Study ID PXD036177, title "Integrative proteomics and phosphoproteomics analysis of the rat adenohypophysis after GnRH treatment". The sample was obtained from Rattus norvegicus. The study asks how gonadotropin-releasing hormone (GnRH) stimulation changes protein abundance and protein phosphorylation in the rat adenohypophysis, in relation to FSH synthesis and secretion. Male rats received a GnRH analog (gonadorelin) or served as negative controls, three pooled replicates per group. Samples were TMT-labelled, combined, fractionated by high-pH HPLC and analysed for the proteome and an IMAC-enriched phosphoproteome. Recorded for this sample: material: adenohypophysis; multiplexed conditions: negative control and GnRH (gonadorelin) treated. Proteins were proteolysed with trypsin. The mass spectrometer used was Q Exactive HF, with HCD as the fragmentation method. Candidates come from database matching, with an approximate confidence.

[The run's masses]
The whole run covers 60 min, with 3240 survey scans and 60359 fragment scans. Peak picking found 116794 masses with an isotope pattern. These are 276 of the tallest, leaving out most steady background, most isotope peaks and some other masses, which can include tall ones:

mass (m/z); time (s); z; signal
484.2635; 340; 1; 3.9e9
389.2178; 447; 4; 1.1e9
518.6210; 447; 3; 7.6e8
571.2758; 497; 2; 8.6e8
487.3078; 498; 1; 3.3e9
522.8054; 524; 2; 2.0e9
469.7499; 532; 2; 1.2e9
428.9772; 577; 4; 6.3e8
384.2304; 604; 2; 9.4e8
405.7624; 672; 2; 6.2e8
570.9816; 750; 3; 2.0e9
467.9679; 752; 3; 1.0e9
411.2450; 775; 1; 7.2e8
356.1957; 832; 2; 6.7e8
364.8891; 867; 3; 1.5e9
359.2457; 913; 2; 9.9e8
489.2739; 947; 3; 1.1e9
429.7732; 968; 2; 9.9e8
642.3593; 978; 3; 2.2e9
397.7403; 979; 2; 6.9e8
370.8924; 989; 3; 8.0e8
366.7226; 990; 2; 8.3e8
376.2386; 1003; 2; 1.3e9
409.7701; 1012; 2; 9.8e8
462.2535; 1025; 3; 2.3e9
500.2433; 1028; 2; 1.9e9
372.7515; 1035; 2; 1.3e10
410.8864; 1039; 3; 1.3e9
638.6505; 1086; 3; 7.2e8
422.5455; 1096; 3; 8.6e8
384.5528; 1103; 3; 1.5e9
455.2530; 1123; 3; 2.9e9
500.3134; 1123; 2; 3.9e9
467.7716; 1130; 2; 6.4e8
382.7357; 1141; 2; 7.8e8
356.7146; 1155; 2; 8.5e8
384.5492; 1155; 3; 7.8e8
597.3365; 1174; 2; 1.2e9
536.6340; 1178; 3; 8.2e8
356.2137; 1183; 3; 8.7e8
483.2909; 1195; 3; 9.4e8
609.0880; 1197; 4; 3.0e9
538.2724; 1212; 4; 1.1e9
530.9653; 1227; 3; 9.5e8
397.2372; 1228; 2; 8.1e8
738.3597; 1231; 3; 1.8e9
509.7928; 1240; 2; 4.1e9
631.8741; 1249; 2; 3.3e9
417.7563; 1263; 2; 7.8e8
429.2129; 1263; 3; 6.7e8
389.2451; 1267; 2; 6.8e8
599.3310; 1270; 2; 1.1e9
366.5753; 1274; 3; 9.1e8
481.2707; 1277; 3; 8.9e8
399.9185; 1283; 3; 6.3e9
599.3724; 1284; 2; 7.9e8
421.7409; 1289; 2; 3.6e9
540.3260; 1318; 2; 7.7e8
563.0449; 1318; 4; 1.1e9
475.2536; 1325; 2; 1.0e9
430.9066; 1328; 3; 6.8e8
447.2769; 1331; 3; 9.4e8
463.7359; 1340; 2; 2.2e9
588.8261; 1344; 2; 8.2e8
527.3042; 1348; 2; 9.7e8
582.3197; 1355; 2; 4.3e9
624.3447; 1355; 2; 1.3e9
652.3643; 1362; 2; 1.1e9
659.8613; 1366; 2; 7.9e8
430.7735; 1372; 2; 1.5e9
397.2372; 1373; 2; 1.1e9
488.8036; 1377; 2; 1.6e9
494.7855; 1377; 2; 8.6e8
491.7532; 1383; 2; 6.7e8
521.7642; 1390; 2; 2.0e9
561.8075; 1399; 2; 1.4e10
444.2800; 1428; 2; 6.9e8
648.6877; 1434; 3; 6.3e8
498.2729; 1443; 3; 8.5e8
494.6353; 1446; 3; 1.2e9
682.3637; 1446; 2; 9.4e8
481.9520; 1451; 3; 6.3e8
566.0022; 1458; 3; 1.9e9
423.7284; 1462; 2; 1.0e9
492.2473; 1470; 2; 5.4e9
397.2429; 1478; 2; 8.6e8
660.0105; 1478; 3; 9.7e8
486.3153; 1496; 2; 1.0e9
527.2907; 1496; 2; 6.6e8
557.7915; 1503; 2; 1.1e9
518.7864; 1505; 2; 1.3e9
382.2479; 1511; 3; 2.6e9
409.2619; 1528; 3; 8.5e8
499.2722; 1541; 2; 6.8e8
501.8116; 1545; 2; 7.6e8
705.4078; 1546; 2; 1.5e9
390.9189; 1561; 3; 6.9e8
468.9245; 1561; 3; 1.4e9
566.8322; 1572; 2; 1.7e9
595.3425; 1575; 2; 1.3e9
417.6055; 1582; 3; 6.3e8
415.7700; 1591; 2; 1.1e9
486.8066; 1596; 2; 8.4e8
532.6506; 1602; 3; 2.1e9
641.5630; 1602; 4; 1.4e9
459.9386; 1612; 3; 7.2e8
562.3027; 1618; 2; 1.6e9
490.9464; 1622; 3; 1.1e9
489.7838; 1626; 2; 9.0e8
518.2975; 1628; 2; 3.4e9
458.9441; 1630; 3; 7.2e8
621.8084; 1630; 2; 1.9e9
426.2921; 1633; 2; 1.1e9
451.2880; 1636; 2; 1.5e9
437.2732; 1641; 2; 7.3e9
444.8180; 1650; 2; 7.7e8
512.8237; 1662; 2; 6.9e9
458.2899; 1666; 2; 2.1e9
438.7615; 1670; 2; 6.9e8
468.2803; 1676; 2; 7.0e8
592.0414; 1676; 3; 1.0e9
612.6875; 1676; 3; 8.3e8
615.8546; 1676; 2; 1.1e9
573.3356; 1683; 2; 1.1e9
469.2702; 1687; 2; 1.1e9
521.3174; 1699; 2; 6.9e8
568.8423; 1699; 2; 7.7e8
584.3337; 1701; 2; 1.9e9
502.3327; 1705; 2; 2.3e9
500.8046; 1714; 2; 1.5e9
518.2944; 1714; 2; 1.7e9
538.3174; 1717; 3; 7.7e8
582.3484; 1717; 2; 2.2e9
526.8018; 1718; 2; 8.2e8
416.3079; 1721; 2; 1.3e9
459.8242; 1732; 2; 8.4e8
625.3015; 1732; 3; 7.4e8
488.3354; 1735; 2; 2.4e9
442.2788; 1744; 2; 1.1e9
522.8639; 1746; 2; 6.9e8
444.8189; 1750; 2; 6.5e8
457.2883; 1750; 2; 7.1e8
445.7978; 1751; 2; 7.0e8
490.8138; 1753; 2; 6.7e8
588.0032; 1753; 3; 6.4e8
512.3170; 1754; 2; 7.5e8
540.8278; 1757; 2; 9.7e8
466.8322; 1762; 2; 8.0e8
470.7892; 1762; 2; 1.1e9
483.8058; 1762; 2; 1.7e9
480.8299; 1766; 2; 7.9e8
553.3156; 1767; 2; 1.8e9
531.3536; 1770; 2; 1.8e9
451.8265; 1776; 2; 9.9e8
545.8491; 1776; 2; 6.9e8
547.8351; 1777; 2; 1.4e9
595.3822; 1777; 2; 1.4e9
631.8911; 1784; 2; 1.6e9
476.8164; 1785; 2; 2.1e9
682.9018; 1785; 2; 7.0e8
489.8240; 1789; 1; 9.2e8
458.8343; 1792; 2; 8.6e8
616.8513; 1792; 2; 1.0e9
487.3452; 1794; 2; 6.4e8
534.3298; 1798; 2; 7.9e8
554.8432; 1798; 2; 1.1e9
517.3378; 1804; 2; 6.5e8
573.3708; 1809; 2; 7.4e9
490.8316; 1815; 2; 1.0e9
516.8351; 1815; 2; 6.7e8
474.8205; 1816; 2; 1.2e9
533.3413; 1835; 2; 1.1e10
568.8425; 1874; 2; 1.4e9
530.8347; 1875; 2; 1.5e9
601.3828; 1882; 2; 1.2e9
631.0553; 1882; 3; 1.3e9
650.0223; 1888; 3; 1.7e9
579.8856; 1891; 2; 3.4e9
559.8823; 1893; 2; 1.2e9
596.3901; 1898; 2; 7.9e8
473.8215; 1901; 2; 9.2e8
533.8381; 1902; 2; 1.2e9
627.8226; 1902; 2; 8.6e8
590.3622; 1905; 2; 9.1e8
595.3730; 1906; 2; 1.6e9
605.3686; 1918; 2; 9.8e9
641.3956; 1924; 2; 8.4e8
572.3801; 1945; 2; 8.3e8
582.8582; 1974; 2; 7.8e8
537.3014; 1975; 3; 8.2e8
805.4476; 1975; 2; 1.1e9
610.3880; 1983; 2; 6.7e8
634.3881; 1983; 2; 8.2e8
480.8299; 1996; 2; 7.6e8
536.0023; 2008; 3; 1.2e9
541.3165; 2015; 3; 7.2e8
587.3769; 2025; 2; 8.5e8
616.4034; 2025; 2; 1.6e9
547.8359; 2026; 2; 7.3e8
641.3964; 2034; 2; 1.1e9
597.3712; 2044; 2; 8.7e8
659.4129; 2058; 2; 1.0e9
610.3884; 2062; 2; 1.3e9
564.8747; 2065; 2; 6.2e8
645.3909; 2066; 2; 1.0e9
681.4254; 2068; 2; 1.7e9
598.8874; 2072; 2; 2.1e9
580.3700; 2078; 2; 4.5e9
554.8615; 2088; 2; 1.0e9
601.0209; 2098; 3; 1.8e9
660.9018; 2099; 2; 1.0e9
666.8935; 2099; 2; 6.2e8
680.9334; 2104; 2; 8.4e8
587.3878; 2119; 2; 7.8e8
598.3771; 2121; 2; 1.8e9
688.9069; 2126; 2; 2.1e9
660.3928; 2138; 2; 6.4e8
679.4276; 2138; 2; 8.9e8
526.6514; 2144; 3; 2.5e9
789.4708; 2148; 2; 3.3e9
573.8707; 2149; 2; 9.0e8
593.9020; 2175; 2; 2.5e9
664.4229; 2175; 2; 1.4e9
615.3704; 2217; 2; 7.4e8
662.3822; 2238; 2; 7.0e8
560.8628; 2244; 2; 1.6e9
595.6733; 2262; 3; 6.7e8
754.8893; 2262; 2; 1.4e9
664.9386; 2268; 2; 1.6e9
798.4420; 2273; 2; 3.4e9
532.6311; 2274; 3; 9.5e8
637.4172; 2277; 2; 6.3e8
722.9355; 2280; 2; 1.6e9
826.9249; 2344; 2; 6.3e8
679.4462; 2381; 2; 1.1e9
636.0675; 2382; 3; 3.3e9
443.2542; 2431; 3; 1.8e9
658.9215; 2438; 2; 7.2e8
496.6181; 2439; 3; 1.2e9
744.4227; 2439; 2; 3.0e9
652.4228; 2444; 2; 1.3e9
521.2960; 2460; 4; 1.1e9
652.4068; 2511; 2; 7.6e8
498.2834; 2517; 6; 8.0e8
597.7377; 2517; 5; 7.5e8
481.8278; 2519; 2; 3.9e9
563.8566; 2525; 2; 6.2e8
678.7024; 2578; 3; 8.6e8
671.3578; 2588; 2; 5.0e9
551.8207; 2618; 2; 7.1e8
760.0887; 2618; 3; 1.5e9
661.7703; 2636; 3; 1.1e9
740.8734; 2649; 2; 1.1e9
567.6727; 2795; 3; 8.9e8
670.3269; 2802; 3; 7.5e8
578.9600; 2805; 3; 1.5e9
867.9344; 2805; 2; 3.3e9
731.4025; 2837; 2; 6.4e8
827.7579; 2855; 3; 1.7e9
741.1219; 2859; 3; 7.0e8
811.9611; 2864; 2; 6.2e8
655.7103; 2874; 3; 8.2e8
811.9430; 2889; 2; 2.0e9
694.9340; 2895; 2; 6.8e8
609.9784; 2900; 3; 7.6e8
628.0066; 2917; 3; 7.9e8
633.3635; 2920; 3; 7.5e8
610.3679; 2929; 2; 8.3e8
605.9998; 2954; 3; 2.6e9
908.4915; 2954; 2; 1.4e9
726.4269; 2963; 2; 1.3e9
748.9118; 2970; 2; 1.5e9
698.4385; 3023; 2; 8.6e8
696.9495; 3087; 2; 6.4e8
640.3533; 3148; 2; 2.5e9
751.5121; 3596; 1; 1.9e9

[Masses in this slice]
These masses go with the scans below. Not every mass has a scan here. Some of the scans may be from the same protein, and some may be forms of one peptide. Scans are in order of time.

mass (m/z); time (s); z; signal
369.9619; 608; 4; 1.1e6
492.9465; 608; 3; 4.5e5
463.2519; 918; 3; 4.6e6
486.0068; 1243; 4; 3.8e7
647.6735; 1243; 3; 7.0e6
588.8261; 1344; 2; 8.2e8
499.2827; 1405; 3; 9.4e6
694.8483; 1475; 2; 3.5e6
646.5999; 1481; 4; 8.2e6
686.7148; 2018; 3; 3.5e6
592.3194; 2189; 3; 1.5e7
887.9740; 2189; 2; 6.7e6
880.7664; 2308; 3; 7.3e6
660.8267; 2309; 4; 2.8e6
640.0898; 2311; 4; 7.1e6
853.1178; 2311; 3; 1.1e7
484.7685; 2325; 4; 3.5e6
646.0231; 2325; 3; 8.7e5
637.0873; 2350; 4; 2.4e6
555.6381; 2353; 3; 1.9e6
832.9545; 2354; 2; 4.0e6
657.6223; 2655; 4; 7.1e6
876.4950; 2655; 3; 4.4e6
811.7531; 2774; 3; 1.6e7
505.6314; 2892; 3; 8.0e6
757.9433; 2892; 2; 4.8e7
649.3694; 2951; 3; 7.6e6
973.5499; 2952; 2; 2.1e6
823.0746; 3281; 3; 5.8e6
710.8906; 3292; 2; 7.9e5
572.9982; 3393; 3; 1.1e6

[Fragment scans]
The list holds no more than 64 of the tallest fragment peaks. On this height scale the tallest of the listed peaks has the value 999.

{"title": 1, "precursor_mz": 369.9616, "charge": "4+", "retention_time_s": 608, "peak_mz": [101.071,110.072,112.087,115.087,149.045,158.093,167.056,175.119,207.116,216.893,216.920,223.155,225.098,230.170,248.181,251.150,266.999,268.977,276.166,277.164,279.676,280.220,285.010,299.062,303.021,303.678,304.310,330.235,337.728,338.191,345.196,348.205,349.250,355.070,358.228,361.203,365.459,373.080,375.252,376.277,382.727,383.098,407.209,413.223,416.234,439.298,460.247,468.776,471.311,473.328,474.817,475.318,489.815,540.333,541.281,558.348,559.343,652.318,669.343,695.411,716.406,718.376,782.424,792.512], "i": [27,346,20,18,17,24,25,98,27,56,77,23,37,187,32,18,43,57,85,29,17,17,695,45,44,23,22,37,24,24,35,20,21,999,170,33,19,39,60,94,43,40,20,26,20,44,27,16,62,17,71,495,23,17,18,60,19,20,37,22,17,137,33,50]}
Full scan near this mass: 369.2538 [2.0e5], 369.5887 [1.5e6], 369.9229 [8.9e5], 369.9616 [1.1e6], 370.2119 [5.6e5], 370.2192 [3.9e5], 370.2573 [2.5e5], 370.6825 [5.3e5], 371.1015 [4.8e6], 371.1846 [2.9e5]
Assignments: y1 +R at 175.119 | y2 +T at 276.166 | y3 +H at 413.223 | y3^2 at 207.116 | y4 +Q at 541.281 | y5 +Q at 669.343 | y6 +L at 782.424 | y7^2 +H at 460.247 | b1 +(tmt)-Q at 358.228 | b2 +L at 471.311 | b3 +S at 558.348 | b4 +H at 695.411 | b4^2 at 348.205 | b6^2 +LQ at 468.776 | y1-NH3 at 158.093 | y5-NH3 at 652.318 | b3-H2O at 540.333 | a1 at 330.235 | precursor-H2O^4 at 365.459 | imm(Q) at 101.071 | imm(H) at 110.072 | imm(R-NH3) at 112.087 | intact tag at 230.170
Best match: (tmt)-QLSHLQQHTR
Match confidence: confident
Not ruled out: nothing close
From: Zinc finger protein 384 (Znf384, Q9EQJ4)

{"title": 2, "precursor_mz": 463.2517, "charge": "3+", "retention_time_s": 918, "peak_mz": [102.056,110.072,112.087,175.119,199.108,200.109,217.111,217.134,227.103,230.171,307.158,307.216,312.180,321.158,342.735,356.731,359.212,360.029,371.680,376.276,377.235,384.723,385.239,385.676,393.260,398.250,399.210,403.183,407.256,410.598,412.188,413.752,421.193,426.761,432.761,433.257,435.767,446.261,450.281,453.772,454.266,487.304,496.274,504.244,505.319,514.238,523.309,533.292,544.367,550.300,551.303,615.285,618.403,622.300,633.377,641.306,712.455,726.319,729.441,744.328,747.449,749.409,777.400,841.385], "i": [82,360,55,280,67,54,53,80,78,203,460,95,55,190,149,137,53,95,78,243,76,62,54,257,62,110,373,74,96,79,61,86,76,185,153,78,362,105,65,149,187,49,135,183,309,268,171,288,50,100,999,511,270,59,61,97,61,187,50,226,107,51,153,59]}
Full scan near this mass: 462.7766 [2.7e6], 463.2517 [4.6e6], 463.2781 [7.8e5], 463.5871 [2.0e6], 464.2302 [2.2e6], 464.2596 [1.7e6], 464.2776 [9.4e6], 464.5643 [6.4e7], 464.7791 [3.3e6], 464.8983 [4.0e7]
Assignments: y1 +K(tmt) at 376.276 | y2 +E at 505.319 | y3 +L at 618.403 | y4 +E at 747.449 | b2 +(tmt)-NC(cam) at 504.244 | b3 +H at 641.306 | b3^2 at 321.158 | b4^2 +E at 385.676 | y2-H2O at 487.304 | y4-H2O at 729.441 | imm(E) at 102.056 | imm(H) at 110.072 | intact tag at 230.171
Best match: (tmt)-NC(cam)HELEK(tmt)
Match confidence: confident
Not ruled out: nothing close
From: F-box and leucine-rich repeat protein 20 (Fbxl20, A0ABK0LPF2)

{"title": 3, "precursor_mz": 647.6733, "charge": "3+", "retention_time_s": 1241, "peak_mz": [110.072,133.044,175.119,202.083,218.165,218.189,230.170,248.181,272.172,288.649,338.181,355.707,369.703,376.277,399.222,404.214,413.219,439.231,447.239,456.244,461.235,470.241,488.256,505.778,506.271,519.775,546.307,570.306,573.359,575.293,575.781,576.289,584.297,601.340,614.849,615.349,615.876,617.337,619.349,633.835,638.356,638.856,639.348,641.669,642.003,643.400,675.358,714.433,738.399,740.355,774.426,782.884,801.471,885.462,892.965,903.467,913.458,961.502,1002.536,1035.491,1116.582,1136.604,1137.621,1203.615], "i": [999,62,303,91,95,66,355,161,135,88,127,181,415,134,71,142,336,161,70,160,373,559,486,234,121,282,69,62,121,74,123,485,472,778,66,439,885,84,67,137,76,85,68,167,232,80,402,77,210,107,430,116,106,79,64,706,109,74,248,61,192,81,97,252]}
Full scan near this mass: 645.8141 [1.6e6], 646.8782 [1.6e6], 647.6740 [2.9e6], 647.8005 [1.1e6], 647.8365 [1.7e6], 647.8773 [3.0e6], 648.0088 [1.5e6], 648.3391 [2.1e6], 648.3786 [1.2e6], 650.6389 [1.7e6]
Assignments: y1 +R at 175.119 | y2 +Y at 338.181 | y3 +T at 439.231 | y4 +H at 576.289 | y4^2 at 288.649 | y5 +V at 675.358 | y6 +V at 774.426 | y7 +E at 903.467 | y8 +V at 1002.536 | y9 +N at 1116.582 | y10 +S at 1203.615 | b2 +(tmt)-EE at 488.256 | b3 +I at 601.340 | b4 +H at 738.399 | b4^2 at 369.703 | b5^2 +S at 413.219 | b6^2 +N at 470.241 | b7^2 +V at 519.775 | b8^2 +E at 584.297 | b9^2 +V at 633.835 | y7-H2O at 885.462 | b5-H2O^2 at 404.214 | b6-H2O^2 at 461.235 | b8-H2O^2 at 575.293 | b8-NH3^2 at 575.781 | precursor-H2O^3 at 641.669 | precursor-NH3^3 at 642.003 | internal SN at 202.083 | imm(H) at 110.072 | intact tag at 230.170
Best match: (tmt)-EEIHSNVEVVHTYR
Match confidence: confident
Not ruled out: nothing close
From: Protein NDRG1 (Ndrg1, Q6JE36)

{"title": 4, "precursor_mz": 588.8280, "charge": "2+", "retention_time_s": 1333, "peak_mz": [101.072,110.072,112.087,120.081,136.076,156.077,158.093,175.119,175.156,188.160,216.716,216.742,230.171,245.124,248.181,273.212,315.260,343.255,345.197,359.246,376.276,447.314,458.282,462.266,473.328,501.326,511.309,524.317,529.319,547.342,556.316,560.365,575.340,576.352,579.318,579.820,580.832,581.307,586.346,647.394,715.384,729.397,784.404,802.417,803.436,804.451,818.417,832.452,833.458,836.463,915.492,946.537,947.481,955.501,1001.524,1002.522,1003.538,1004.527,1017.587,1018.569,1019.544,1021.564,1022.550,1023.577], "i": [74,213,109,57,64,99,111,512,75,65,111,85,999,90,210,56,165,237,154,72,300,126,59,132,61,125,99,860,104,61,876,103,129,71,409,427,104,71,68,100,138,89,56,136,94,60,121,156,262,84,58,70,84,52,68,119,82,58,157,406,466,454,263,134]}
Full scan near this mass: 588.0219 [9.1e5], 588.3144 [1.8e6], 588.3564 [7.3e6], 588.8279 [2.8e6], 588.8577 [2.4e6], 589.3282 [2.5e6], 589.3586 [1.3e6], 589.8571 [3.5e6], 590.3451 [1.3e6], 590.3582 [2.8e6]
Assignments: y1 +R at 175.119 | y4 +SIS at 462.266 | y7 +LQE at 832.452 | b1 +(tmt)-D at 345.197 | b2 +L at 458.282 | b3 +Q at 586.346 | b4 +E at 715.384 | b5 +S at 802.417 | b6 +I at 915.492 | b7 +S at 1002.522 | y1-NH3 at 158.093 | y2-NH3 at 245.124 | b5-H2O at 784.404 | precursor-H2O^2 at 579.820 | imm(Q) at 101.072 | imm(R-NH3) at 112.087 | intact tag at 230.171
Best match: (tmt)-DLQESISR
Match confidence: confident
Not ruled out: nothing close
From: Ubiquitin carboxyl-terminal hydrolase 25 (Usp25, A0A8I5ZPF8)

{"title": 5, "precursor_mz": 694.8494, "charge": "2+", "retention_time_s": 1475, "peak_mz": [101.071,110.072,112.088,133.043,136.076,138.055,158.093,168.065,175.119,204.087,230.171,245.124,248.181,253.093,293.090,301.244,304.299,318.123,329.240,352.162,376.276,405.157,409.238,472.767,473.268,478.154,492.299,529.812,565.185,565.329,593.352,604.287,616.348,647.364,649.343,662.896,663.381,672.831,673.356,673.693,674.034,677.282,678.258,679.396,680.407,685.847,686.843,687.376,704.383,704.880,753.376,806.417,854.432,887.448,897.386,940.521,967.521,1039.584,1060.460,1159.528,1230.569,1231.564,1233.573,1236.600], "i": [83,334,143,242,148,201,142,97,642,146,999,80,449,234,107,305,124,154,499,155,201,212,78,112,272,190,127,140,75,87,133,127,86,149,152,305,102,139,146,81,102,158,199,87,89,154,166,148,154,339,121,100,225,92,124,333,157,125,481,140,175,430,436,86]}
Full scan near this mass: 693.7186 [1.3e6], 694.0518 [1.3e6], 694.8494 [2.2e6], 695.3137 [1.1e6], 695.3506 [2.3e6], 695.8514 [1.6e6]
Assignments: y1 +R at 175.119 | y7 at 897.386 | y8 +Y at 1060.460 | b1 +(tmt)-V at 329.240 | b2 +Y at 492.299 | b3 +T at 593.352 | b4 +C(cam) at 753.376 | b5 +T at 854.432 | b6 +I at 967.521 | y1-NH3 at 158.093 | y2-NH3 at 245.124 | y3-NH3 at 405.157 | a1 at 301.244 | precursor-H2O^2 at 685.847 | imm(R-NH3) at 112.088 | imm(C(cam)) at 133.043 | imm(Y) at 136.076 | intact tag at 230.171
Best match: (tmt)-VYTC(cam)TIC(cam)SR
Match confidence: confident
Not ruled out: nothing close
From: Zinc finger protein 384 (Znf384, Q9EQJ4)

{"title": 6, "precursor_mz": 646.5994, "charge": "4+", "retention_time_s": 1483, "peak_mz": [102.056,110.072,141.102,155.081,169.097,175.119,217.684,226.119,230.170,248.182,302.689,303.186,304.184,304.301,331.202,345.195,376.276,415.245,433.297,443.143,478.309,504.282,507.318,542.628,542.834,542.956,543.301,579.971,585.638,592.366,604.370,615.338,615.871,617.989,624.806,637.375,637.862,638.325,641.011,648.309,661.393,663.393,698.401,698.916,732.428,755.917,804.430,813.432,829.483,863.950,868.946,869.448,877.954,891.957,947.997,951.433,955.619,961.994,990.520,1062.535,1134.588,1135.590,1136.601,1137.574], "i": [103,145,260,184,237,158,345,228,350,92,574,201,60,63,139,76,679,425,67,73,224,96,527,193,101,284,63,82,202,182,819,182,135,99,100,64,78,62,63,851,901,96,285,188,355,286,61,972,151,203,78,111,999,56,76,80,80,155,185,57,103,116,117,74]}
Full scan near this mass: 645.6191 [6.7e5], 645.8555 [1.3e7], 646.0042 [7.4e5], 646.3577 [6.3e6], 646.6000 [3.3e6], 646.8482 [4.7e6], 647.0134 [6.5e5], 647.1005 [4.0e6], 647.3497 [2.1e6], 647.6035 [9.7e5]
Assignments: y1 +K(tmt) at 376.276 | y2 +M at 507.318 | y3 +P at 604.370 | y3^2 at 302.689 | y4 +G at 661.393 | y4^2 at 331.202 | y5 +A at 732.428 | y6 +P at 829.483 | y6^2 at 415.245 | b4 at 955.619 | b4^2 at 478.309 | b5^2 +E at 542.834 | b6^2 +V at 592.366 | b8^2 +PD at 698.401 | b9^2 +D at 755.917 | b9^3 at 504.282 | b10^2 +D at 813.432 | b10^3 at 542.628 | b11^2 +E at 877.954 | b11^3 at 585.638 | b12^3 +P at 617.989 | b13^2 +A at 961.994 | b10-H2O^2 at 804.430 | b11-H2O^2 at 868.946 | b11-NH3^2 at 869.448 | internal PA-CO at 141.102 | internal GP at 155.081 | internal PA at 169.097 | internal PAG at 226.119 | internal PDDD at 443.143 | imm(E) at 102.056 | intact tag at 230.170
Best match: (tmt)-K(tmt)RPDEVPDDDEPAGPMK(tmt)
Match confidence: confident
Not ruled out: nothing close
From: Isoform 1 of Neuroplastin (Nptn, P97546-1) (or a close relative)

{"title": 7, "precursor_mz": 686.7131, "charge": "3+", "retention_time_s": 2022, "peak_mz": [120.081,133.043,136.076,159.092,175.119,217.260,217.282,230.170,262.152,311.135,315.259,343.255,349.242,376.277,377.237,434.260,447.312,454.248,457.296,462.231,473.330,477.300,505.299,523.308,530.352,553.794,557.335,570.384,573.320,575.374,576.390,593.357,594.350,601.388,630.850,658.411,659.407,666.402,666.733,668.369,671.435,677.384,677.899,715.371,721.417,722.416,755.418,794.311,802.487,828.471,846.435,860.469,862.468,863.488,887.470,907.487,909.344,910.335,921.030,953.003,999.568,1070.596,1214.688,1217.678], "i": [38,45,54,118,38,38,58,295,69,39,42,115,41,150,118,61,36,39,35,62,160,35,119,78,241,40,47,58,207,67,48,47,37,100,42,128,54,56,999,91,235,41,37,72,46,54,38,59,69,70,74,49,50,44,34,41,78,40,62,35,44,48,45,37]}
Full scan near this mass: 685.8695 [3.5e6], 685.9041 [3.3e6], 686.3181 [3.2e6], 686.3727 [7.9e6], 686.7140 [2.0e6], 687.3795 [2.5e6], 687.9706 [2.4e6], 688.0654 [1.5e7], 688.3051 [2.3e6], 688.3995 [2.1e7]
Assignments: y1 +K(tmt) at 376.277 | y2 +P at 473.330 | y3 +G at 530.352 | y4 +A at 601.388 | y7 +GNN(deam) at 887.470 | b1 +(tmt)-L at 343.255 | b2 +N at 457.296 | b3 +I at 570.384 | b4 +T at 671.435 | b8 at 999.568 | b9 +A at 1070.596 | a1 at 315.259 | intact tag at 230.170
Best match: (tmt)-LNITPSSGATGNN(deam)AGPK(tmt)
Match confidence: tentative
Not ruled out: (tmt)-LNITPSSGATGN(deam)NAGPK(tmt), tentative
Localization is not certain.
From: Protein NDRG1 (Ndrg1, Q6JE36)

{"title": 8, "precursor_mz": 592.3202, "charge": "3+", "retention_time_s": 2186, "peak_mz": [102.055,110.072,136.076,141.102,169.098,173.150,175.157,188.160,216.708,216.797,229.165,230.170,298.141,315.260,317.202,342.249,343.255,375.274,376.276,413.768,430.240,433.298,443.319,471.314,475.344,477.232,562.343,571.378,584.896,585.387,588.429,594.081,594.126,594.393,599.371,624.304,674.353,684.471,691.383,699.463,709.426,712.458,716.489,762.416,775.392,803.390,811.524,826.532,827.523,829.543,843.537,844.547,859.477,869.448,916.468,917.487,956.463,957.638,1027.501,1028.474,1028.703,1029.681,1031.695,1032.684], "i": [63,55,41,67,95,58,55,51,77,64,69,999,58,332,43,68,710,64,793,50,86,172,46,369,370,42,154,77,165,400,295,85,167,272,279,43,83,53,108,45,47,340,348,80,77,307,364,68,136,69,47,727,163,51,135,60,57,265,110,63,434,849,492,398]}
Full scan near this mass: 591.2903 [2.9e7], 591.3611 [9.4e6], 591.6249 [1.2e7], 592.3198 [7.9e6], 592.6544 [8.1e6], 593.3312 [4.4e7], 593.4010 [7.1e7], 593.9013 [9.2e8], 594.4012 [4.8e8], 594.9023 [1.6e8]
Assignments: y1 +K(tmt) at 376.276 | y2 +G at 433.298 | y3 +E at 562.343 | y4 +E at 691.383 | y5 +A at 762.416 | y6 +P at 859.477 | y6^2 at 430.240 | b4 at 674.353 | b5 +E at 803.390 | b6 +L at 916.468 | a5 at 775.392 | imm(E) at 102.055 | intact tag at 230.170
Best match: (tmt)-WGSNELPAEEGK(tmt)
Match confidence: confident
Not ruled out: nothing close
From: Sarcoplasmic/endoplasmic reticulum calcium ATPase 2 (Atp2a2, P11507)

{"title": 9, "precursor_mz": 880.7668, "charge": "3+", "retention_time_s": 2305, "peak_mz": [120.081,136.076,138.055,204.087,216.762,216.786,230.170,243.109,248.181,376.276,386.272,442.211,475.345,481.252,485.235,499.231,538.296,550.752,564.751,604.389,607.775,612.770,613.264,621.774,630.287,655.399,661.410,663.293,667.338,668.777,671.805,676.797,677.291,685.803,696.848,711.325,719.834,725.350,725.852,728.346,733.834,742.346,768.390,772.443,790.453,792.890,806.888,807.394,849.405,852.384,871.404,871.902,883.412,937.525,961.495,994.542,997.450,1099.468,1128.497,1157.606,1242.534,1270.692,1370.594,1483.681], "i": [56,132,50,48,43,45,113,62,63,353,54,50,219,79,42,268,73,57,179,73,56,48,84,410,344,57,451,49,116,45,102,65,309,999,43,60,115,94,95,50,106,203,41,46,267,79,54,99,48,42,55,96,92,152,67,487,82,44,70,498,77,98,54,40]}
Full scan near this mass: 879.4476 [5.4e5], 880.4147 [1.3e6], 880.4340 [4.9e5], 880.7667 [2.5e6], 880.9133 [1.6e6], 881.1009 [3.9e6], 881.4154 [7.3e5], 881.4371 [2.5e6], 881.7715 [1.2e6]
Assignments: y1 +K(tmt) at 376.276 | y2 +V at 475.345 | y3 +E at 604.389 | y4 +G at 661.410 | y5 +E at 790.453 | y6 +F at 937.525 | y7 +G at 994.542 | y8 +Y at 1157.606 | y9 +I at 1270.692 | b3 +(tmt)-GNH at 538.296 | b4 +E at 667.338 | b5 +T at 768.390 | b6 +D at 883.412 | b6^2 at 442.211 | b7 +N at 997.450 | b7^2 at 499.231 | b8 +M at 1128.497 | b8^2 at 564.751 | b9 +N at 1242.534 | b9^2 at 621.774 | b10 +Q at 1370.594 | b10^2 at 685.803 | b11 +I at 1483.681 | b11^2 at 742.346 | b13^2 +YG at 852.384 | y5-H2O at 772.443 | b9-H2O^2 at 612.770 | b9-NH3^2 at 613.264 | b10-H2O^2 at 676.797 | b10-NH3^2 at 677.291 | b11-NH3^2 at 733.834 | internal NQ at 243.109 | imm(F) at 120.081 | imm(Y) at 136.076 | intact tag at 230.170
Best match: (tmt)-GNHETDNMNQIYGFEGEVK(tmt)
Match confidence: confident
Not ruled out: nothing close
From: Serine/threonine-protein phosphatase 5 (Ppp5c, P53042)

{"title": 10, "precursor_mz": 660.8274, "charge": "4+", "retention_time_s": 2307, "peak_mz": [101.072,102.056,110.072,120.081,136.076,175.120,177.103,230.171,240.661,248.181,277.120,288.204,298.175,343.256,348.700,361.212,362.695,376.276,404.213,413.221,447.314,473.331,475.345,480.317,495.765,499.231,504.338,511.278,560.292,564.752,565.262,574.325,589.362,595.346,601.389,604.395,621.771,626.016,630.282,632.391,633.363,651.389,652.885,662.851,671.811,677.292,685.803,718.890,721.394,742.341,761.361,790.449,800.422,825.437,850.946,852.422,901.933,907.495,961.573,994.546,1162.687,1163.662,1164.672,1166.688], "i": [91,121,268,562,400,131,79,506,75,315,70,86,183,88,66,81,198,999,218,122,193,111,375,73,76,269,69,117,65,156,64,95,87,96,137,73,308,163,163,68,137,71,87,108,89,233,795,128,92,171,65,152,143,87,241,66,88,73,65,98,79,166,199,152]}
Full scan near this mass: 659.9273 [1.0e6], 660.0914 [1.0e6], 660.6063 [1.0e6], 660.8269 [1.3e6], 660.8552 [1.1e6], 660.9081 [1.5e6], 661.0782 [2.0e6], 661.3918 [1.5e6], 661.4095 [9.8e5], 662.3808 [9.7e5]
The same neutral mass as scan 9, at another charge and at about the same time. Shared peaks include that scan's b9^2, b10^2, b11^2, y1, y2, y3, y5 and y7.
Assignments: y1 +K(tmt) at 376.276 | y2 +V at 475.345 | y3 +E at 604.395 | y5 +EG at 790.449 | y7 +GF at 994.546 | b7^2 at 499.231 | b8^2 +M at 564.752 | b9^2 +N at 621.771 | b10^2 +Q at 685.803 | b11^2 +I at 742.341 | b10-NH3^2 at 677.292 | internal FE at 277.120 | imm(Q) at 101.072 | imm(E) at 102.056 | imm(H) at 110.072 | imm(F) at 120.081 | imm(Y) at 136.076 | intact tag at 230.171
Best match: (tmt)-GNHETDNMNQIYGFEGEVK(tmt)
Match confidence: confident
Not ruled out: nothing close
From: Serine/threonine-protein phosphatase 5 (Ppp5c, P53042)
Probable co-eluting peptide: (tmt)-MVNFPQK(tmt), charge 2, m/z 661.39; its peaks: y2 at 504.338 | b3 at 574.325 | y3 at 601.389 | b4 at 721.394 | y6 at 961.573

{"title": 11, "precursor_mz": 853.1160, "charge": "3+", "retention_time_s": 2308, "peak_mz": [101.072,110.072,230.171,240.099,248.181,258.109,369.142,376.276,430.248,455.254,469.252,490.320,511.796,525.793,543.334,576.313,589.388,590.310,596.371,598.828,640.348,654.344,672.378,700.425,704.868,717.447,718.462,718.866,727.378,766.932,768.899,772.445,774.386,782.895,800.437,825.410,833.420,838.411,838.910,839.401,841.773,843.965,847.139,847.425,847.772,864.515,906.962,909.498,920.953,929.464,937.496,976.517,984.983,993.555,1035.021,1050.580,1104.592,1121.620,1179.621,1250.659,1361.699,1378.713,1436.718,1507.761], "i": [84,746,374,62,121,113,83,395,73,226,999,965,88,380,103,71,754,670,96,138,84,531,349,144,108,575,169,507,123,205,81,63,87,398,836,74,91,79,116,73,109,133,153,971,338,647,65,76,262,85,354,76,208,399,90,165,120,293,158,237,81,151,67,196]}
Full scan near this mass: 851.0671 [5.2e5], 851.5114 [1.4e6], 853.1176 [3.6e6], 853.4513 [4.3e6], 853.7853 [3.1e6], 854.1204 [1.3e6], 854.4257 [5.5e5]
Assignments: y1 +K(tmt) at 376.276 | y2 +N at 490.320 | y3 +V at 589.388 | y4 +Q at 717.447 | y5 +F at 864.515 | y6 +E at 993.555 | y7 +Q at 1121.620 | y8 +E at 1250.659 | y9 +Q at 1378.713 | y10 +E at 1507.761 | b2 +(tmt)-AE at 430.248 | b3 +L at 543.334 | b4 +E at 672.378 | b5 +Q at 800.437 | b6 +H at 937.496 | b6^2 at 469.252 | b7 +L at 1050.580 | b7^2 at 525.793 | b8 +E at 1179.621 | b8^2 at 590.310 | b9^2 +Q at 654.344 | b10 +E at 1436.718 | b10^2 at 718.866 | b11^2 +Q at 782.895 | b12^2 +E at 847.425 | b13^2 +F at 920.953 | b14^2 +Q at 984.983 | y4-NH3 at 700.425 | y7-NH3 at 1104.592 | y9-NH3 at 1361.699 | b11-NH3^2 at 774.386 | b12-H2O^2 at 838.411 | b12-NH3^2 at 838.910 | a5 at 772.445 | a6 at 909.498 | internal EQ-H2O at 240.099 | internal EQ at 258.109 | imm(Q) at 101.072 | imm(H) at 110.072 | intact tag at 230.171
Best match: (tmt)-AELEQHLEQEQEFQVNK(tmt)
Match confidence: confident
Not ruled out: nothing close
From: Coiled-coil domain containing 6 (Ccdc6, D4AEK9)

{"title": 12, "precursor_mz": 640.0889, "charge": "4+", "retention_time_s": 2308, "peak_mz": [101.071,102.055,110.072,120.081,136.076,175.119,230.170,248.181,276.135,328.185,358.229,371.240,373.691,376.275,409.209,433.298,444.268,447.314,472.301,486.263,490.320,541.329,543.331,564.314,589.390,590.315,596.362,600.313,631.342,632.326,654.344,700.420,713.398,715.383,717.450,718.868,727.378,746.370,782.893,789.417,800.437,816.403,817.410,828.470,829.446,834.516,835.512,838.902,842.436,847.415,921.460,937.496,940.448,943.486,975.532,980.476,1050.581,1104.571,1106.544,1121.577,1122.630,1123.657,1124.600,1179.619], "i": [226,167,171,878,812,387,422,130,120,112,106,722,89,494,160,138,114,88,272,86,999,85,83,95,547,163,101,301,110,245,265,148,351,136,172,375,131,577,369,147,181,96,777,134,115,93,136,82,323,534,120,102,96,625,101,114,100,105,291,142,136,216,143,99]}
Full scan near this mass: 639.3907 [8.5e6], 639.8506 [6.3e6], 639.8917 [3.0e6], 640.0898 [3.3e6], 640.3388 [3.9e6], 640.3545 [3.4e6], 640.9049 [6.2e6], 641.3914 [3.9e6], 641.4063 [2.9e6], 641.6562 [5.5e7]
The same neutral mass as scan 11, at another charge and at about the same time. The peaks in common include that scan's b9^2, b10^2, b11^2, b12^2, y1, y2, y3 and y4.
Assignments: y1 +K(tmt) at 376.275 | y2 +N at 490.320 | y3 +V at 589.390 | y4 +Q at 717.450 | y13^2 at 943.486 | b3 +(tmt)-AEL at 543.331 | b5 +EQ at 800.437 | b6 +H at 937.496 | b7 +L at 1050.581 | b8 +E at 1179.619 | b8^2 at 590.315 | b9^2 +Q at 654.344 | b10^2 +E at 718.868 | b11^2 +Q at 782.893 | b12^2 +E at 847.415 | y4-NH3 at 700.420 | b12-NH3^2 at 838.902 | internal FQ at 276.135 | imm(Q) at 101.071 | imm(E) at 102.055 | imm(H) at 110.072 | imm(F) at 120.081 | intact tag at 230.170
Best match: (tmt)-AELEQHLEQEQEFQVNK(tmt)
Match confidence: confident
Not ruled out: nothing close
From: Coiled-coil domain containing 6 (Ccdc6, D4AEK9)

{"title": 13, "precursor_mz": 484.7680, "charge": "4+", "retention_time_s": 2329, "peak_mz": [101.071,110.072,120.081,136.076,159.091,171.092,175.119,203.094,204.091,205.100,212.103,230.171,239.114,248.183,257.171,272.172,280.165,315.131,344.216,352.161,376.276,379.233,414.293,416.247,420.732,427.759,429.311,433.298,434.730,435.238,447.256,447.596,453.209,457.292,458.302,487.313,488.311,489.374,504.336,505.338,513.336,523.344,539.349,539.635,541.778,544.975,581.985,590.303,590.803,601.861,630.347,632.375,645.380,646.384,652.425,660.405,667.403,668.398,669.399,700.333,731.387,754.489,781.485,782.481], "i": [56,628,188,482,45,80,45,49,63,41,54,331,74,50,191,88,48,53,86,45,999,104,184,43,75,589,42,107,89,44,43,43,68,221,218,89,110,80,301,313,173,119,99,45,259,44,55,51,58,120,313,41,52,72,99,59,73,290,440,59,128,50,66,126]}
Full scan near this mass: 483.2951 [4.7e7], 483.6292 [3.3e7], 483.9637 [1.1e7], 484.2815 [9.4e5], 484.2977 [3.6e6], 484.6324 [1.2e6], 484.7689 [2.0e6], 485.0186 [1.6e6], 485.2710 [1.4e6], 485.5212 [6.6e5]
Assignments: y1 +K(tmt) at 376.276 | y2 +H at 513.336 | y2^2 at 257.171 | y3 +F at 660.405 | y4^2 +P at 379.233 | y5^2 +P at 427.759 | b1 +(tmt)-W at 416.247 | b3 +VD at 630.347 | b4 +T at 731.387 | b5^2 +H at 434.730 | b7^2 +VD at 541.778 | b8^2 +P at 590.303 | internal TH at 239.114 | internal HVD at 352.161 | internal VDTH at 453.209 | imm(H) at 110.072 | imm(F) at 120.081 | imm(W) at 159.091 | intact tag at 230.171 | b8^2 13C at 590.803
Best match: (tmt)-WVDTHVDPPFHK(tmt)
Match confidence: confident
Not ruled out: nothing close
From: Magnesium-dependent phosphatase 1 (Mdp1, D4A4U3)

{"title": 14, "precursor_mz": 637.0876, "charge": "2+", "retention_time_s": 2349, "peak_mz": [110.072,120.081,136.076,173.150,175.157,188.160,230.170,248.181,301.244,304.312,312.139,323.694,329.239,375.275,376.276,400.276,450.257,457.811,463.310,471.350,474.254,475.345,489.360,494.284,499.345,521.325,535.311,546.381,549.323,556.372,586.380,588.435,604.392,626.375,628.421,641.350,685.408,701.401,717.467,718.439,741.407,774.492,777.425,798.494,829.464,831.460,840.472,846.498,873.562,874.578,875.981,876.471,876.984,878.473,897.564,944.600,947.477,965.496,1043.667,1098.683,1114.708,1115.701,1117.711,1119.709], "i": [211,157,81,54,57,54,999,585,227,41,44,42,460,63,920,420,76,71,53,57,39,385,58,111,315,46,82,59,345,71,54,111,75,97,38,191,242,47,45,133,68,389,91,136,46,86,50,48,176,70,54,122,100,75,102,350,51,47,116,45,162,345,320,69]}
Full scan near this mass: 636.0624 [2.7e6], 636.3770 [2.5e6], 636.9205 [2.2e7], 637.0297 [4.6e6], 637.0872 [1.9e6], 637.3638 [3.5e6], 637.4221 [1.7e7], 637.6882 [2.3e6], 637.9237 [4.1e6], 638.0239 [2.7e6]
Assignments: none
Best match: no reliable match

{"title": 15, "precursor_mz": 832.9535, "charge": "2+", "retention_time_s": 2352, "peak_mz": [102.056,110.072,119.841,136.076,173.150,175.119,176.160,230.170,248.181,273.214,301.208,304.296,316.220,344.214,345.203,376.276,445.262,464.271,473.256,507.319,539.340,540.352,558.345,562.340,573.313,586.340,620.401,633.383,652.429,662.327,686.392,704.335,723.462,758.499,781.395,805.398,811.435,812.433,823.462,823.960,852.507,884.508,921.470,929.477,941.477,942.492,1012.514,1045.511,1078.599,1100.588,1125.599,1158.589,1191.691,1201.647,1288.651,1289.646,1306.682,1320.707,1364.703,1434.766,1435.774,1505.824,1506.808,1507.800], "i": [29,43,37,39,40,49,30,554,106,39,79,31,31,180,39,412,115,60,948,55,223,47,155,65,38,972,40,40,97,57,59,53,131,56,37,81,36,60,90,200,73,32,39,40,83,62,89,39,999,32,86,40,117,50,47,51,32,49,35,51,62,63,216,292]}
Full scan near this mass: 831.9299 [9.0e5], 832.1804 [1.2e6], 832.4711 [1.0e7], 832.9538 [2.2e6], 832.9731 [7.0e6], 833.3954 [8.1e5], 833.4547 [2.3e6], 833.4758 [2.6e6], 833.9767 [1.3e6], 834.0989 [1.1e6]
Assignments: y1 +K(tmt) at 376.276 | y2 +M at 507.319 | y3 +L at 620.401 | y5 +TY at 884.508 | y7 +SE at 1100.588 | y8 +T at 1201.647 | y9 +Y at 1364.703 | b1 +(tmt)-A at 301.208 | b2 +Y at 464.271 | b5 +TSE at 781.395 | b7 +TY at 1045.511 | b8 +L at 1158.589 | b9 +M at 1289.646 | a1 at 273.214 | precursor-H2O^2 at 823.960 | imm(E) at 102.056 | imm(Y) at 136.076 | intact tag at 230.170
Best match: (tmt)-AYTSETYLMK(tmt)
Match confidence: confident
Not ruled out: nothing close
From: Zinc finger protein 384 (Znf384, Q9EQJ4)
Probable co-eluting peptide: (tmt)-NEIPEEALYK(tmt), charge 2, m/z 832.47; its peaks: b2 at 473.256 | y2 at 539.340 | b3 at 586.340 | y3 at 652.429 | y4 at 723.462 | b5 at 812.433 | y5 at 852.507 | b6 at 941.477 | b7 at 1012.514 | y7 at 1078.599 | b8 at 1125.599 | y8 at 1191.691

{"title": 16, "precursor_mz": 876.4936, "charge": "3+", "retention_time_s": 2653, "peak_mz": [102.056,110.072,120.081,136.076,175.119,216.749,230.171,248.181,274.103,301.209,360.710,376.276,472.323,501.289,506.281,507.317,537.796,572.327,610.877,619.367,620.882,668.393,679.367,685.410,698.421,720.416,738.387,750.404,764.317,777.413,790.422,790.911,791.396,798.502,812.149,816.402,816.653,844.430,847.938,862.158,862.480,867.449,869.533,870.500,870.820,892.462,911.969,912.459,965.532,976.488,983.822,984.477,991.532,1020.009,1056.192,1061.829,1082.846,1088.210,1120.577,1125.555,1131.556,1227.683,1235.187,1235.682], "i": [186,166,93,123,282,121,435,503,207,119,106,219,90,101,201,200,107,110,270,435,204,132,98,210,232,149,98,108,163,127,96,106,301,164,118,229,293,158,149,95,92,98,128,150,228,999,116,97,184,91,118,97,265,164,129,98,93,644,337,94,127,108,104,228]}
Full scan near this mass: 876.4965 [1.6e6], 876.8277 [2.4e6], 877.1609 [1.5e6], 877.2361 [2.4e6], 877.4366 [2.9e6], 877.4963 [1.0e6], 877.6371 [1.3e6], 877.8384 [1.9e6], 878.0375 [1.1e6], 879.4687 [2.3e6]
Assignments: y1 +R at 175.119 | y4 +ILA at 472.323 | y6 +PE at 698.421 | y9^2 +GQK(tmt) at 620.882 | b1 +(tmt)-A at 301.209 | b3 +AE at 501.289 | b4 +A at 572.327 | b5 +L at 685.410 | b6 +L at 798.502 | b7 +A at 869.533 | b14^2 at 965.532 | precursor-H2O^3 at 870.500 | precursor-NH3^3 at 870.820 | imm(E) at 102.056 | intact tag at 230.171
Best match: (tmt)-AAEALLATC(cam)QEGQK(tmt)PEILAR
Match confidence: confident
Not ruled out: nothing close
From: Nesprin-3 (Syne3, A6JER9)

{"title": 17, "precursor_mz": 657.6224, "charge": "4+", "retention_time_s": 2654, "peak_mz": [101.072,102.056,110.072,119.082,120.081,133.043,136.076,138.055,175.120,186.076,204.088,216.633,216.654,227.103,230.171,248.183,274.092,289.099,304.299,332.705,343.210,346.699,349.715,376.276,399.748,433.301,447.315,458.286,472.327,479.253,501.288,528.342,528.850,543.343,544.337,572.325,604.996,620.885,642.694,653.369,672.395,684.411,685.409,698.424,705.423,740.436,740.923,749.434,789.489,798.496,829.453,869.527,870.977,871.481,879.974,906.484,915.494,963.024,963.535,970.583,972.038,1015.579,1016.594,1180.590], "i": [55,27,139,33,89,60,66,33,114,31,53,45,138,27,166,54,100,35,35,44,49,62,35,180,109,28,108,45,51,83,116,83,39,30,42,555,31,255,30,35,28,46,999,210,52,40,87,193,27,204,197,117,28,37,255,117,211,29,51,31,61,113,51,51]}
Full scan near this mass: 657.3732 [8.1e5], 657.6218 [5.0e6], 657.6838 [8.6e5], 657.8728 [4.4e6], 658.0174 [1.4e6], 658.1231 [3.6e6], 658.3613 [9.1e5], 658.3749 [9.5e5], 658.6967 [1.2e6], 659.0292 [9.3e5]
The same neutral mass as scan 16, in a different charge state and at about the same time. Shared peaks include that scan's b4, b5, b6, b7, y1, y4, y6 and y9^2.
Assignments: y1 +R at 175.120 | y4 +ILA at 472.327 | y6 +PE at 698.424 | y6^2 at 349.715 | y7^2 +K(tmt) at 528.342 | y9^2 +GQ at 620.885 | y11^2 +QE at 749.434 | y12^2 +C(cam) at 829.453 | y13^2 +T at 879.974 | y14^2 +A at 915.494 | y15^2 +L at 972.038 | b3 +(tmt)-AAE at 501.288 | b4 +A at 572.325 | b5 +L at 685.409 | b6 +L at 798.496 | b7 +A at 869.527 | b8 +T at 970.583 | y11-H2O^2 at 740.436 | y11-NH3^2 at 740.923 | y13-H2O^2 at 870.977 | y14-H2O^2 at 906.484 | y15-H2O^2 at 963.024 | y15-NH3^2 at 963.535 | precursor-NH3^4 at 653.369 | internal PE at 227.103 | internal C(cam)Q at 289.099 | internal EGQK(tmt) at 672.395 | imm(Q) at 101.072 | imm(E) at 102.056 | imm(C(cam)) at 133.043 | intact tag at 230.171 | y13-H2O^2 13C at 871.481
Best match: (tmt)-AAEALLATC(cam)QEGQK(tmt)PEILAR
Match confidence: confident
Not ruled out: nothing close
From: Nesprin-3 (Syne3, A6JER9)

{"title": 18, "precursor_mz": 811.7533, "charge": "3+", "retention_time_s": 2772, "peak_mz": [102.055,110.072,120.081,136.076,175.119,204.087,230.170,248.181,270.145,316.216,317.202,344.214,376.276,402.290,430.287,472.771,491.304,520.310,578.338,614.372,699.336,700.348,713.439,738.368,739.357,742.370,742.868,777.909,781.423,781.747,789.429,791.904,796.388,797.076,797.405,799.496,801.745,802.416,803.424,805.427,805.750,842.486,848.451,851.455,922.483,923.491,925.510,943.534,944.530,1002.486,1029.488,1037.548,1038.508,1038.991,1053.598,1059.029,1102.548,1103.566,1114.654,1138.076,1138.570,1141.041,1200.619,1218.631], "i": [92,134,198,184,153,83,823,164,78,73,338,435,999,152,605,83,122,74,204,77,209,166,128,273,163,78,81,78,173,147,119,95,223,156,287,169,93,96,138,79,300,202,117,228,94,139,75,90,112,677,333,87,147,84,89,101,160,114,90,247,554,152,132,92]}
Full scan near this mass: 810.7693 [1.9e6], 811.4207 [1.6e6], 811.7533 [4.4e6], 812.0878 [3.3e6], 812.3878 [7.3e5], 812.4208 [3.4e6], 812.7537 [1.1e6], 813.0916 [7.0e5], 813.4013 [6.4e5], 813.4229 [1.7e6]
Assignments: none
Best match: not identified

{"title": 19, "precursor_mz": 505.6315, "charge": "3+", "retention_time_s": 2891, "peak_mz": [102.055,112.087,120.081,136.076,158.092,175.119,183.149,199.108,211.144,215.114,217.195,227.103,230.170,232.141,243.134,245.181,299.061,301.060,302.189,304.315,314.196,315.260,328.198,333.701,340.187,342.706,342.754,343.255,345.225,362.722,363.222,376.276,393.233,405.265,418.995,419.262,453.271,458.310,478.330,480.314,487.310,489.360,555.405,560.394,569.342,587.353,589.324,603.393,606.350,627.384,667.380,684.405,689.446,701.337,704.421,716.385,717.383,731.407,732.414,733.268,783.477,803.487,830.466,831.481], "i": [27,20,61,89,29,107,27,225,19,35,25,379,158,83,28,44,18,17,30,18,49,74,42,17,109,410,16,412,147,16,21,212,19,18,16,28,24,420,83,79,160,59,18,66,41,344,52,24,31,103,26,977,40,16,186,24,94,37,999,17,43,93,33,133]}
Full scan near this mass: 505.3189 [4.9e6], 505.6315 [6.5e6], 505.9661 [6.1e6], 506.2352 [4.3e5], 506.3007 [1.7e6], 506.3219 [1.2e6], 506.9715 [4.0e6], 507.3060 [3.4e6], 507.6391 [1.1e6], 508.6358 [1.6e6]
Assignments: y1 +R at 175.119 | y2 +G at 232.141 | y3 +L at 345.225 | y4 +I at 458.310 | y5 +E at 587.353 | y6 +P at 684.405 | y6^2 at 342.706 | y7 +V at 783.477 | b1 +(tmt)-L at 343.255 | b4 +YPE at 732.414 | b5 +V at 831.481 | y1-NH3 at 158.092 | y2-NH3 at 215.114 | y3-NH3 at 328.198 | y5-H2O at 569.342 | y6-NH3 at 667.380 | y6-H2O^2 at 333.701 | a1 at 315.260 | a4 at 704.421 | a5 at 803.487 | internal PE-CO at 199.108 | internal PE at 227.103 | internal EI at 243.134 | internal PEI at 340.187 | internal PEIL at 453.271 | imm(E) at 102.055 | imm(R-NH3) at 112.087 | imm(Y) at 136.076 | intact tag at 230.170
Best match: (tmt)-LYPEVPEILGR
Match confidence: confident
Not ruled out: nothing close
From: Magnesium-dependent phosphatase 1 (Mdp1, D4A4U3)

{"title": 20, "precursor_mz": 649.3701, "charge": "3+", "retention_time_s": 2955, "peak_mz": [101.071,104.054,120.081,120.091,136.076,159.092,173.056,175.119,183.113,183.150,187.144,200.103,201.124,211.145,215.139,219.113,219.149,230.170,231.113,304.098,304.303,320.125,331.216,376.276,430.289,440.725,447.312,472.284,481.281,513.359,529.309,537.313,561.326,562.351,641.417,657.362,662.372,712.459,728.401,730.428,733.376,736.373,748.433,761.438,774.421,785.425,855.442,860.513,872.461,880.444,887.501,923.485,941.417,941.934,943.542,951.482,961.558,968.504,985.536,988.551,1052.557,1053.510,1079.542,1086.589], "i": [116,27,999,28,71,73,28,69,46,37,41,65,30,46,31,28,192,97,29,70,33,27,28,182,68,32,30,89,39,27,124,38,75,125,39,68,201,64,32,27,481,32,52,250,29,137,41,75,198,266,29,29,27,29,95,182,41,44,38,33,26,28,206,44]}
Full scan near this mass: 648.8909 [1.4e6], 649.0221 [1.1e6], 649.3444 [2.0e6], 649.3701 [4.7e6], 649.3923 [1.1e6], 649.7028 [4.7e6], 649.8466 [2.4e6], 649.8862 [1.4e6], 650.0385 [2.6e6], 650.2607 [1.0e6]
Assignments: y1 +R at 175.119 | y4 +PLS at 472.284 | y5 +G at 529.309 | y6 +Q at 657.362 | y7 +A at 728.401 | y8 +G at 785.425 | y9 +S at 872.461 | y10 +L at 985.536 | y11 +T at 1086.589 | b4 at 662.372 | b5 +V at 761.438 | b6 +V at 860.513 | b7 +T at 961.558 | y9-NH3 at 855.442 | y10-NH3 at 968.504 | b7-H2O at 943.542 | internal VT-H2O at 183.113 | internal PL-CO at 183.150 | internal TL-CO at 187.144 | internal AQ at 200.103 | internal VT at 201.124 | internal PL at 211.145 | internal TL at 215.139 | internal GFD at 320.125 | imm(Q) at 101.071 | imm(F) at 120.081 | intact tag at 230.170
Best match: (tmt)-IGFDVVTLSGAQGPLSR
Match confidence: confident
Not ruled out: nothing close
From: Nucleoside-triphosphatase, cancer-related (Ntpcr, A0A8I6GIM3)

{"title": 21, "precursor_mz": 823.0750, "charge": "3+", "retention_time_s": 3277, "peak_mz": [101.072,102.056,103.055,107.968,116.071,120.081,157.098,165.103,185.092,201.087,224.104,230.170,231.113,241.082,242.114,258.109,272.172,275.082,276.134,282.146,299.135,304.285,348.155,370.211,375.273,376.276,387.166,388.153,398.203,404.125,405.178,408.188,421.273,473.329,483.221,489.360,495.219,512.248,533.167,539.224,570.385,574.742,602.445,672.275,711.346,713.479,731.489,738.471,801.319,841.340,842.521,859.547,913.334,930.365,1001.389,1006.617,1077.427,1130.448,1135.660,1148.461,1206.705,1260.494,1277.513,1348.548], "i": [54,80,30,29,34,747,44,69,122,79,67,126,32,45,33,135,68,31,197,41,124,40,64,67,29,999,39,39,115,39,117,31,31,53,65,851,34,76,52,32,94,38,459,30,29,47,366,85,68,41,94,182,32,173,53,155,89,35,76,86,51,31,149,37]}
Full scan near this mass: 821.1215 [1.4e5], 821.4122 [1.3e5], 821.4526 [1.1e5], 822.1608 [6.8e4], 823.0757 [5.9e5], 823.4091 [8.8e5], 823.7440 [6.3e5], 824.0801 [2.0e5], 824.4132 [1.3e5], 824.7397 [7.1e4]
Assignments: y1 +K(tmt) at 376.276 | y2 +L at 489.360 | y3 +L at 602.445 | y4 +E at 731.489 | y5 +Q at 859.547 | y6 +F at 1006.617 | y7 +E at 1135.660 | y8 +A at 1206.705 | b2 +(ac)-AA at 185.092 | b3 +P at 282.146 | b6 +SGG at 483.221 | y4-H2O at 713.479 | y5-NH3 at 842.521 | y5-H2O^2 at 421.273 | b5-H2O at 408.188 | a2 at 157.098 | internal AE at 201.087 | internal PSG-H2O at 224.104 | internal PSG at 242.114 | internal QE at 258.109 | internal NC(cam) at 275.082 | internal FQ at 276.134 | internal PSGG at 299.135 | internal EFA at 348.155 | internal EFQ-H2O at 387.166 | internal PSGGV at 398.203 | internal NC(cam)E at 404.125 | internal EFQ at 405.178 | internal PSGGVN at 512.248 | internal NC(cam)EE at 533.167 | imm(Q) at 101.072 | imm(E) at 102.056 | imm(F) at 120.081 | intact tag at 230.170
Best match: (ac)-AAPSGGVNC(cam)EEFAEFQELLK(tmt)
Match confidence: confident
Not ruled out: nothing close
From: Protein MIX23 (Ccdc58_predicted, A6IRE1)

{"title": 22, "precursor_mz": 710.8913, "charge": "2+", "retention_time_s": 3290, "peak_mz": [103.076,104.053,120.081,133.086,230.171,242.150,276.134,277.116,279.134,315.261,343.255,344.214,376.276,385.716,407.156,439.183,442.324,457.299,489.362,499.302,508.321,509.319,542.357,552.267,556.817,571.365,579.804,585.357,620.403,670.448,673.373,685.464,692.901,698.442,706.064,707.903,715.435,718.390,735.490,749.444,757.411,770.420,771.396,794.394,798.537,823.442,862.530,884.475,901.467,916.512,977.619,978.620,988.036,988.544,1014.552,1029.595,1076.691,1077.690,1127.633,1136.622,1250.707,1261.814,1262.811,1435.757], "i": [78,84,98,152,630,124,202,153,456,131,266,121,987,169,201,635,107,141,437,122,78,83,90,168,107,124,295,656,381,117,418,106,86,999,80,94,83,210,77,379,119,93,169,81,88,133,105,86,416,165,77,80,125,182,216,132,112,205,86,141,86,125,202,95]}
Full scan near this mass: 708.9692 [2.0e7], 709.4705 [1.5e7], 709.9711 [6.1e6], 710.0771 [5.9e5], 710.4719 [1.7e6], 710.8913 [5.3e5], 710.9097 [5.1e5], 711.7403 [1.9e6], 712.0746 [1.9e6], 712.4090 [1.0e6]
Assignments: b1 +(tmt)-L at 343.255 | b2 +N at 457.299 | b4 +TD at 673.373 | b5 +P at 770.420 | b6 +M at 901.467 | b7 +L at 1014.552 | b8 +L at 1127.633 | y2-H2O at 276.134 | y2-NH3 at 277.116 | a1 at 315.261 | imm(M) at 104.053 | imm(F) at 120.081 | intact tag at 230.171
Best match: (tmt)-LNTDPMLLQF
Match confidence: confident
Not ruled out: nothing close
From: Ubiquitin carboxyl-terminal hydrolase 7 (Usp7, Q4VSI4)

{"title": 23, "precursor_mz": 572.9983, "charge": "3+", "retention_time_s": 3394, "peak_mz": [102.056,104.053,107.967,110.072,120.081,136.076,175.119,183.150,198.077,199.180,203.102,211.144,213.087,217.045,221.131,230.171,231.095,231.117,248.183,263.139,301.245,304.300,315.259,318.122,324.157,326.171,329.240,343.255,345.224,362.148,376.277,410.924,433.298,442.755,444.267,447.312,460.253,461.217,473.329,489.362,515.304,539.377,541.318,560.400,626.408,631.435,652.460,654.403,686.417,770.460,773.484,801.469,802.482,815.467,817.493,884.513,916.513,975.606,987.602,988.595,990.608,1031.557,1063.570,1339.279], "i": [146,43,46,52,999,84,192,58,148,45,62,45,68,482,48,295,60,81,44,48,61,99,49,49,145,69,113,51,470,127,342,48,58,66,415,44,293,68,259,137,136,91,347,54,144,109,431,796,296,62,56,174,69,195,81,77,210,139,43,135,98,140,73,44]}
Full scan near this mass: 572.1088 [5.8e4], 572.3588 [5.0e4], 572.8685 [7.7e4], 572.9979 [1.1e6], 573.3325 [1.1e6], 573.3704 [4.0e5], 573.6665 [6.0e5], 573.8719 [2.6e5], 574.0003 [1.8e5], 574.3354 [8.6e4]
Assignments: none
Best match: unknown

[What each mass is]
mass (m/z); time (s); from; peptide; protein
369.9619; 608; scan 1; (tmt)-QLSHLQQHTR; Znf384
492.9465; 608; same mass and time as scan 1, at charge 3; (tmt)-QLSHLQQHTR; Znf384
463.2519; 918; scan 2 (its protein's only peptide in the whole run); (tmt)-NC(cam)HELEK(tmt); Fbxl20 (rests on one peptide)
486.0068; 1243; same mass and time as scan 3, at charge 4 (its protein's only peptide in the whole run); (tmt)-EEIHSNVEVVHTYR; Ndrg1 (rests on one peptide)
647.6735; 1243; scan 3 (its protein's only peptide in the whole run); (tmt)-EEIHSNVEVVHTYR; Ndrg1 (rests on one peptide)
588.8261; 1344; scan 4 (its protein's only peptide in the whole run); (tmt)-DLQESISR; Usp25 (rests on one peptide)
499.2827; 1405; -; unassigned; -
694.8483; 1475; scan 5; (tmt)-VYTC(cam)TIC(cam)SR; Znf384
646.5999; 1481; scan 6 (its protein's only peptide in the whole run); (tmt)-K(tmt)RPDEVPDDDEPAGPMK(tmt); Nptn (or a close relative) (rests on one peptide)
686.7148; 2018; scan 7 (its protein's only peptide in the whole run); (tmt)-LNITPSSGATGNN(deam)AGPK(tmt) (site uncertain); Ndrg1 (rests on one peptide)
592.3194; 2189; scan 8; (tmt)-WGSNELPAEEGK(tmt); Atp2a2
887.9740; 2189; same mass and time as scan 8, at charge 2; (tmt)-WGSNELPAEEGK(tmt); Atp2a2
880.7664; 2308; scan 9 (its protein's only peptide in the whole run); (tmt)-GNHETDNMNQIYGFEGEVK(tmt); Ppp5c (rests on one peptide)
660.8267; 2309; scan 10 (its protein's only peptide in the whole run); (tmt)-GNHETDNMNQIYGFEGEVK(tmt); Ppp5c (rests on one peptide)
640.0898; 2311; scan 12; (tmt)-AELEQHLEQEQEFQVNK(tmt); Ccdc6
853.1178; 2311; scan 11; (tmt)-AELEQHLEQEQEFQVNK(tmt); Ccdc6
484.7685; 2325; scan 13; (tmt)-WVDTHVDPPFHK(tmt); Mdp1
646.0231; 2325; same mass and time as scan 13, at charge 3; (tmt)-WVDTHVDPPFHK(tmt); Mdp1
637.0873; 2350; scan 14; unassigned; -
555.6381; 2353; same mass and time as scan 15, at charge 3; (tmt)-AYTSETYLMK(tmt); Znf384
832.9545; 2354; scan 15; (tmt)-AYTSETYLMK(tmt); Znf384
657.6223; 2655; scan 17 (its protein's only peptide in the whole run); (tmt)-AAEALLATC(cam)QEGQK(tmt)PEILAR; Syne3 (rests on one peptide)
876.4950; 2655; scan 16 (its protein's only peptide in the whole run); (tmt)-AAEALLATC(cam)QEGQK(tmt)PEILAR; Syne3 (rests on one peptide)
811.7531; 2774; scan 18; unassigned; -
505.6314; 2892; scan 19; (tmt)-LYPEVPEILGR; Mdp1
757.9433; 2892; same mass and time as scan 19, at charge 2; (tmt)-LYPEVPEILGR; Mdp1
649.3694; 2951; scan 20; (tmt)-IGFDVVTLSGAQGPLSR; Ntpcr
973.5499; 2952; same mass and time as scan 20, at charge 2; (tmt)-IGFDVVTLSGAQGPLSR; Ntpcr
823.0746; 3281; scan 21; (ac)-AAPSGGVNC(cam)EEFAEFQELLK(tmt); Protein MIX23 (A6IRE1)
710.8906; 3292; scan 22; (tmt)-LNTDPMLLQF; Usp7
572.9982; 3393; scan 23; unassigned; -

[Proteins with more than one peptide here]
- Scans 1, 5 and 15: 3 peptides of Zinc finger protein 384 (Znf384, Q9EQJ4). These scans cover residues 296-305 and 433-451 of its 579 residues.
- Scans 3 and 7: 2 peptides of Protein NDRG1 (Ndrg1, Q6JE36). These scans cover residues 199-212 and 372-388 of its 394 residues.
- Scans 13 and 19: 2 peptides of Magnesium-dependent phosphatase 1 (Mdp1, D4A4U3). These scans cover residues 20-31 and 47-57 of its 236 residues.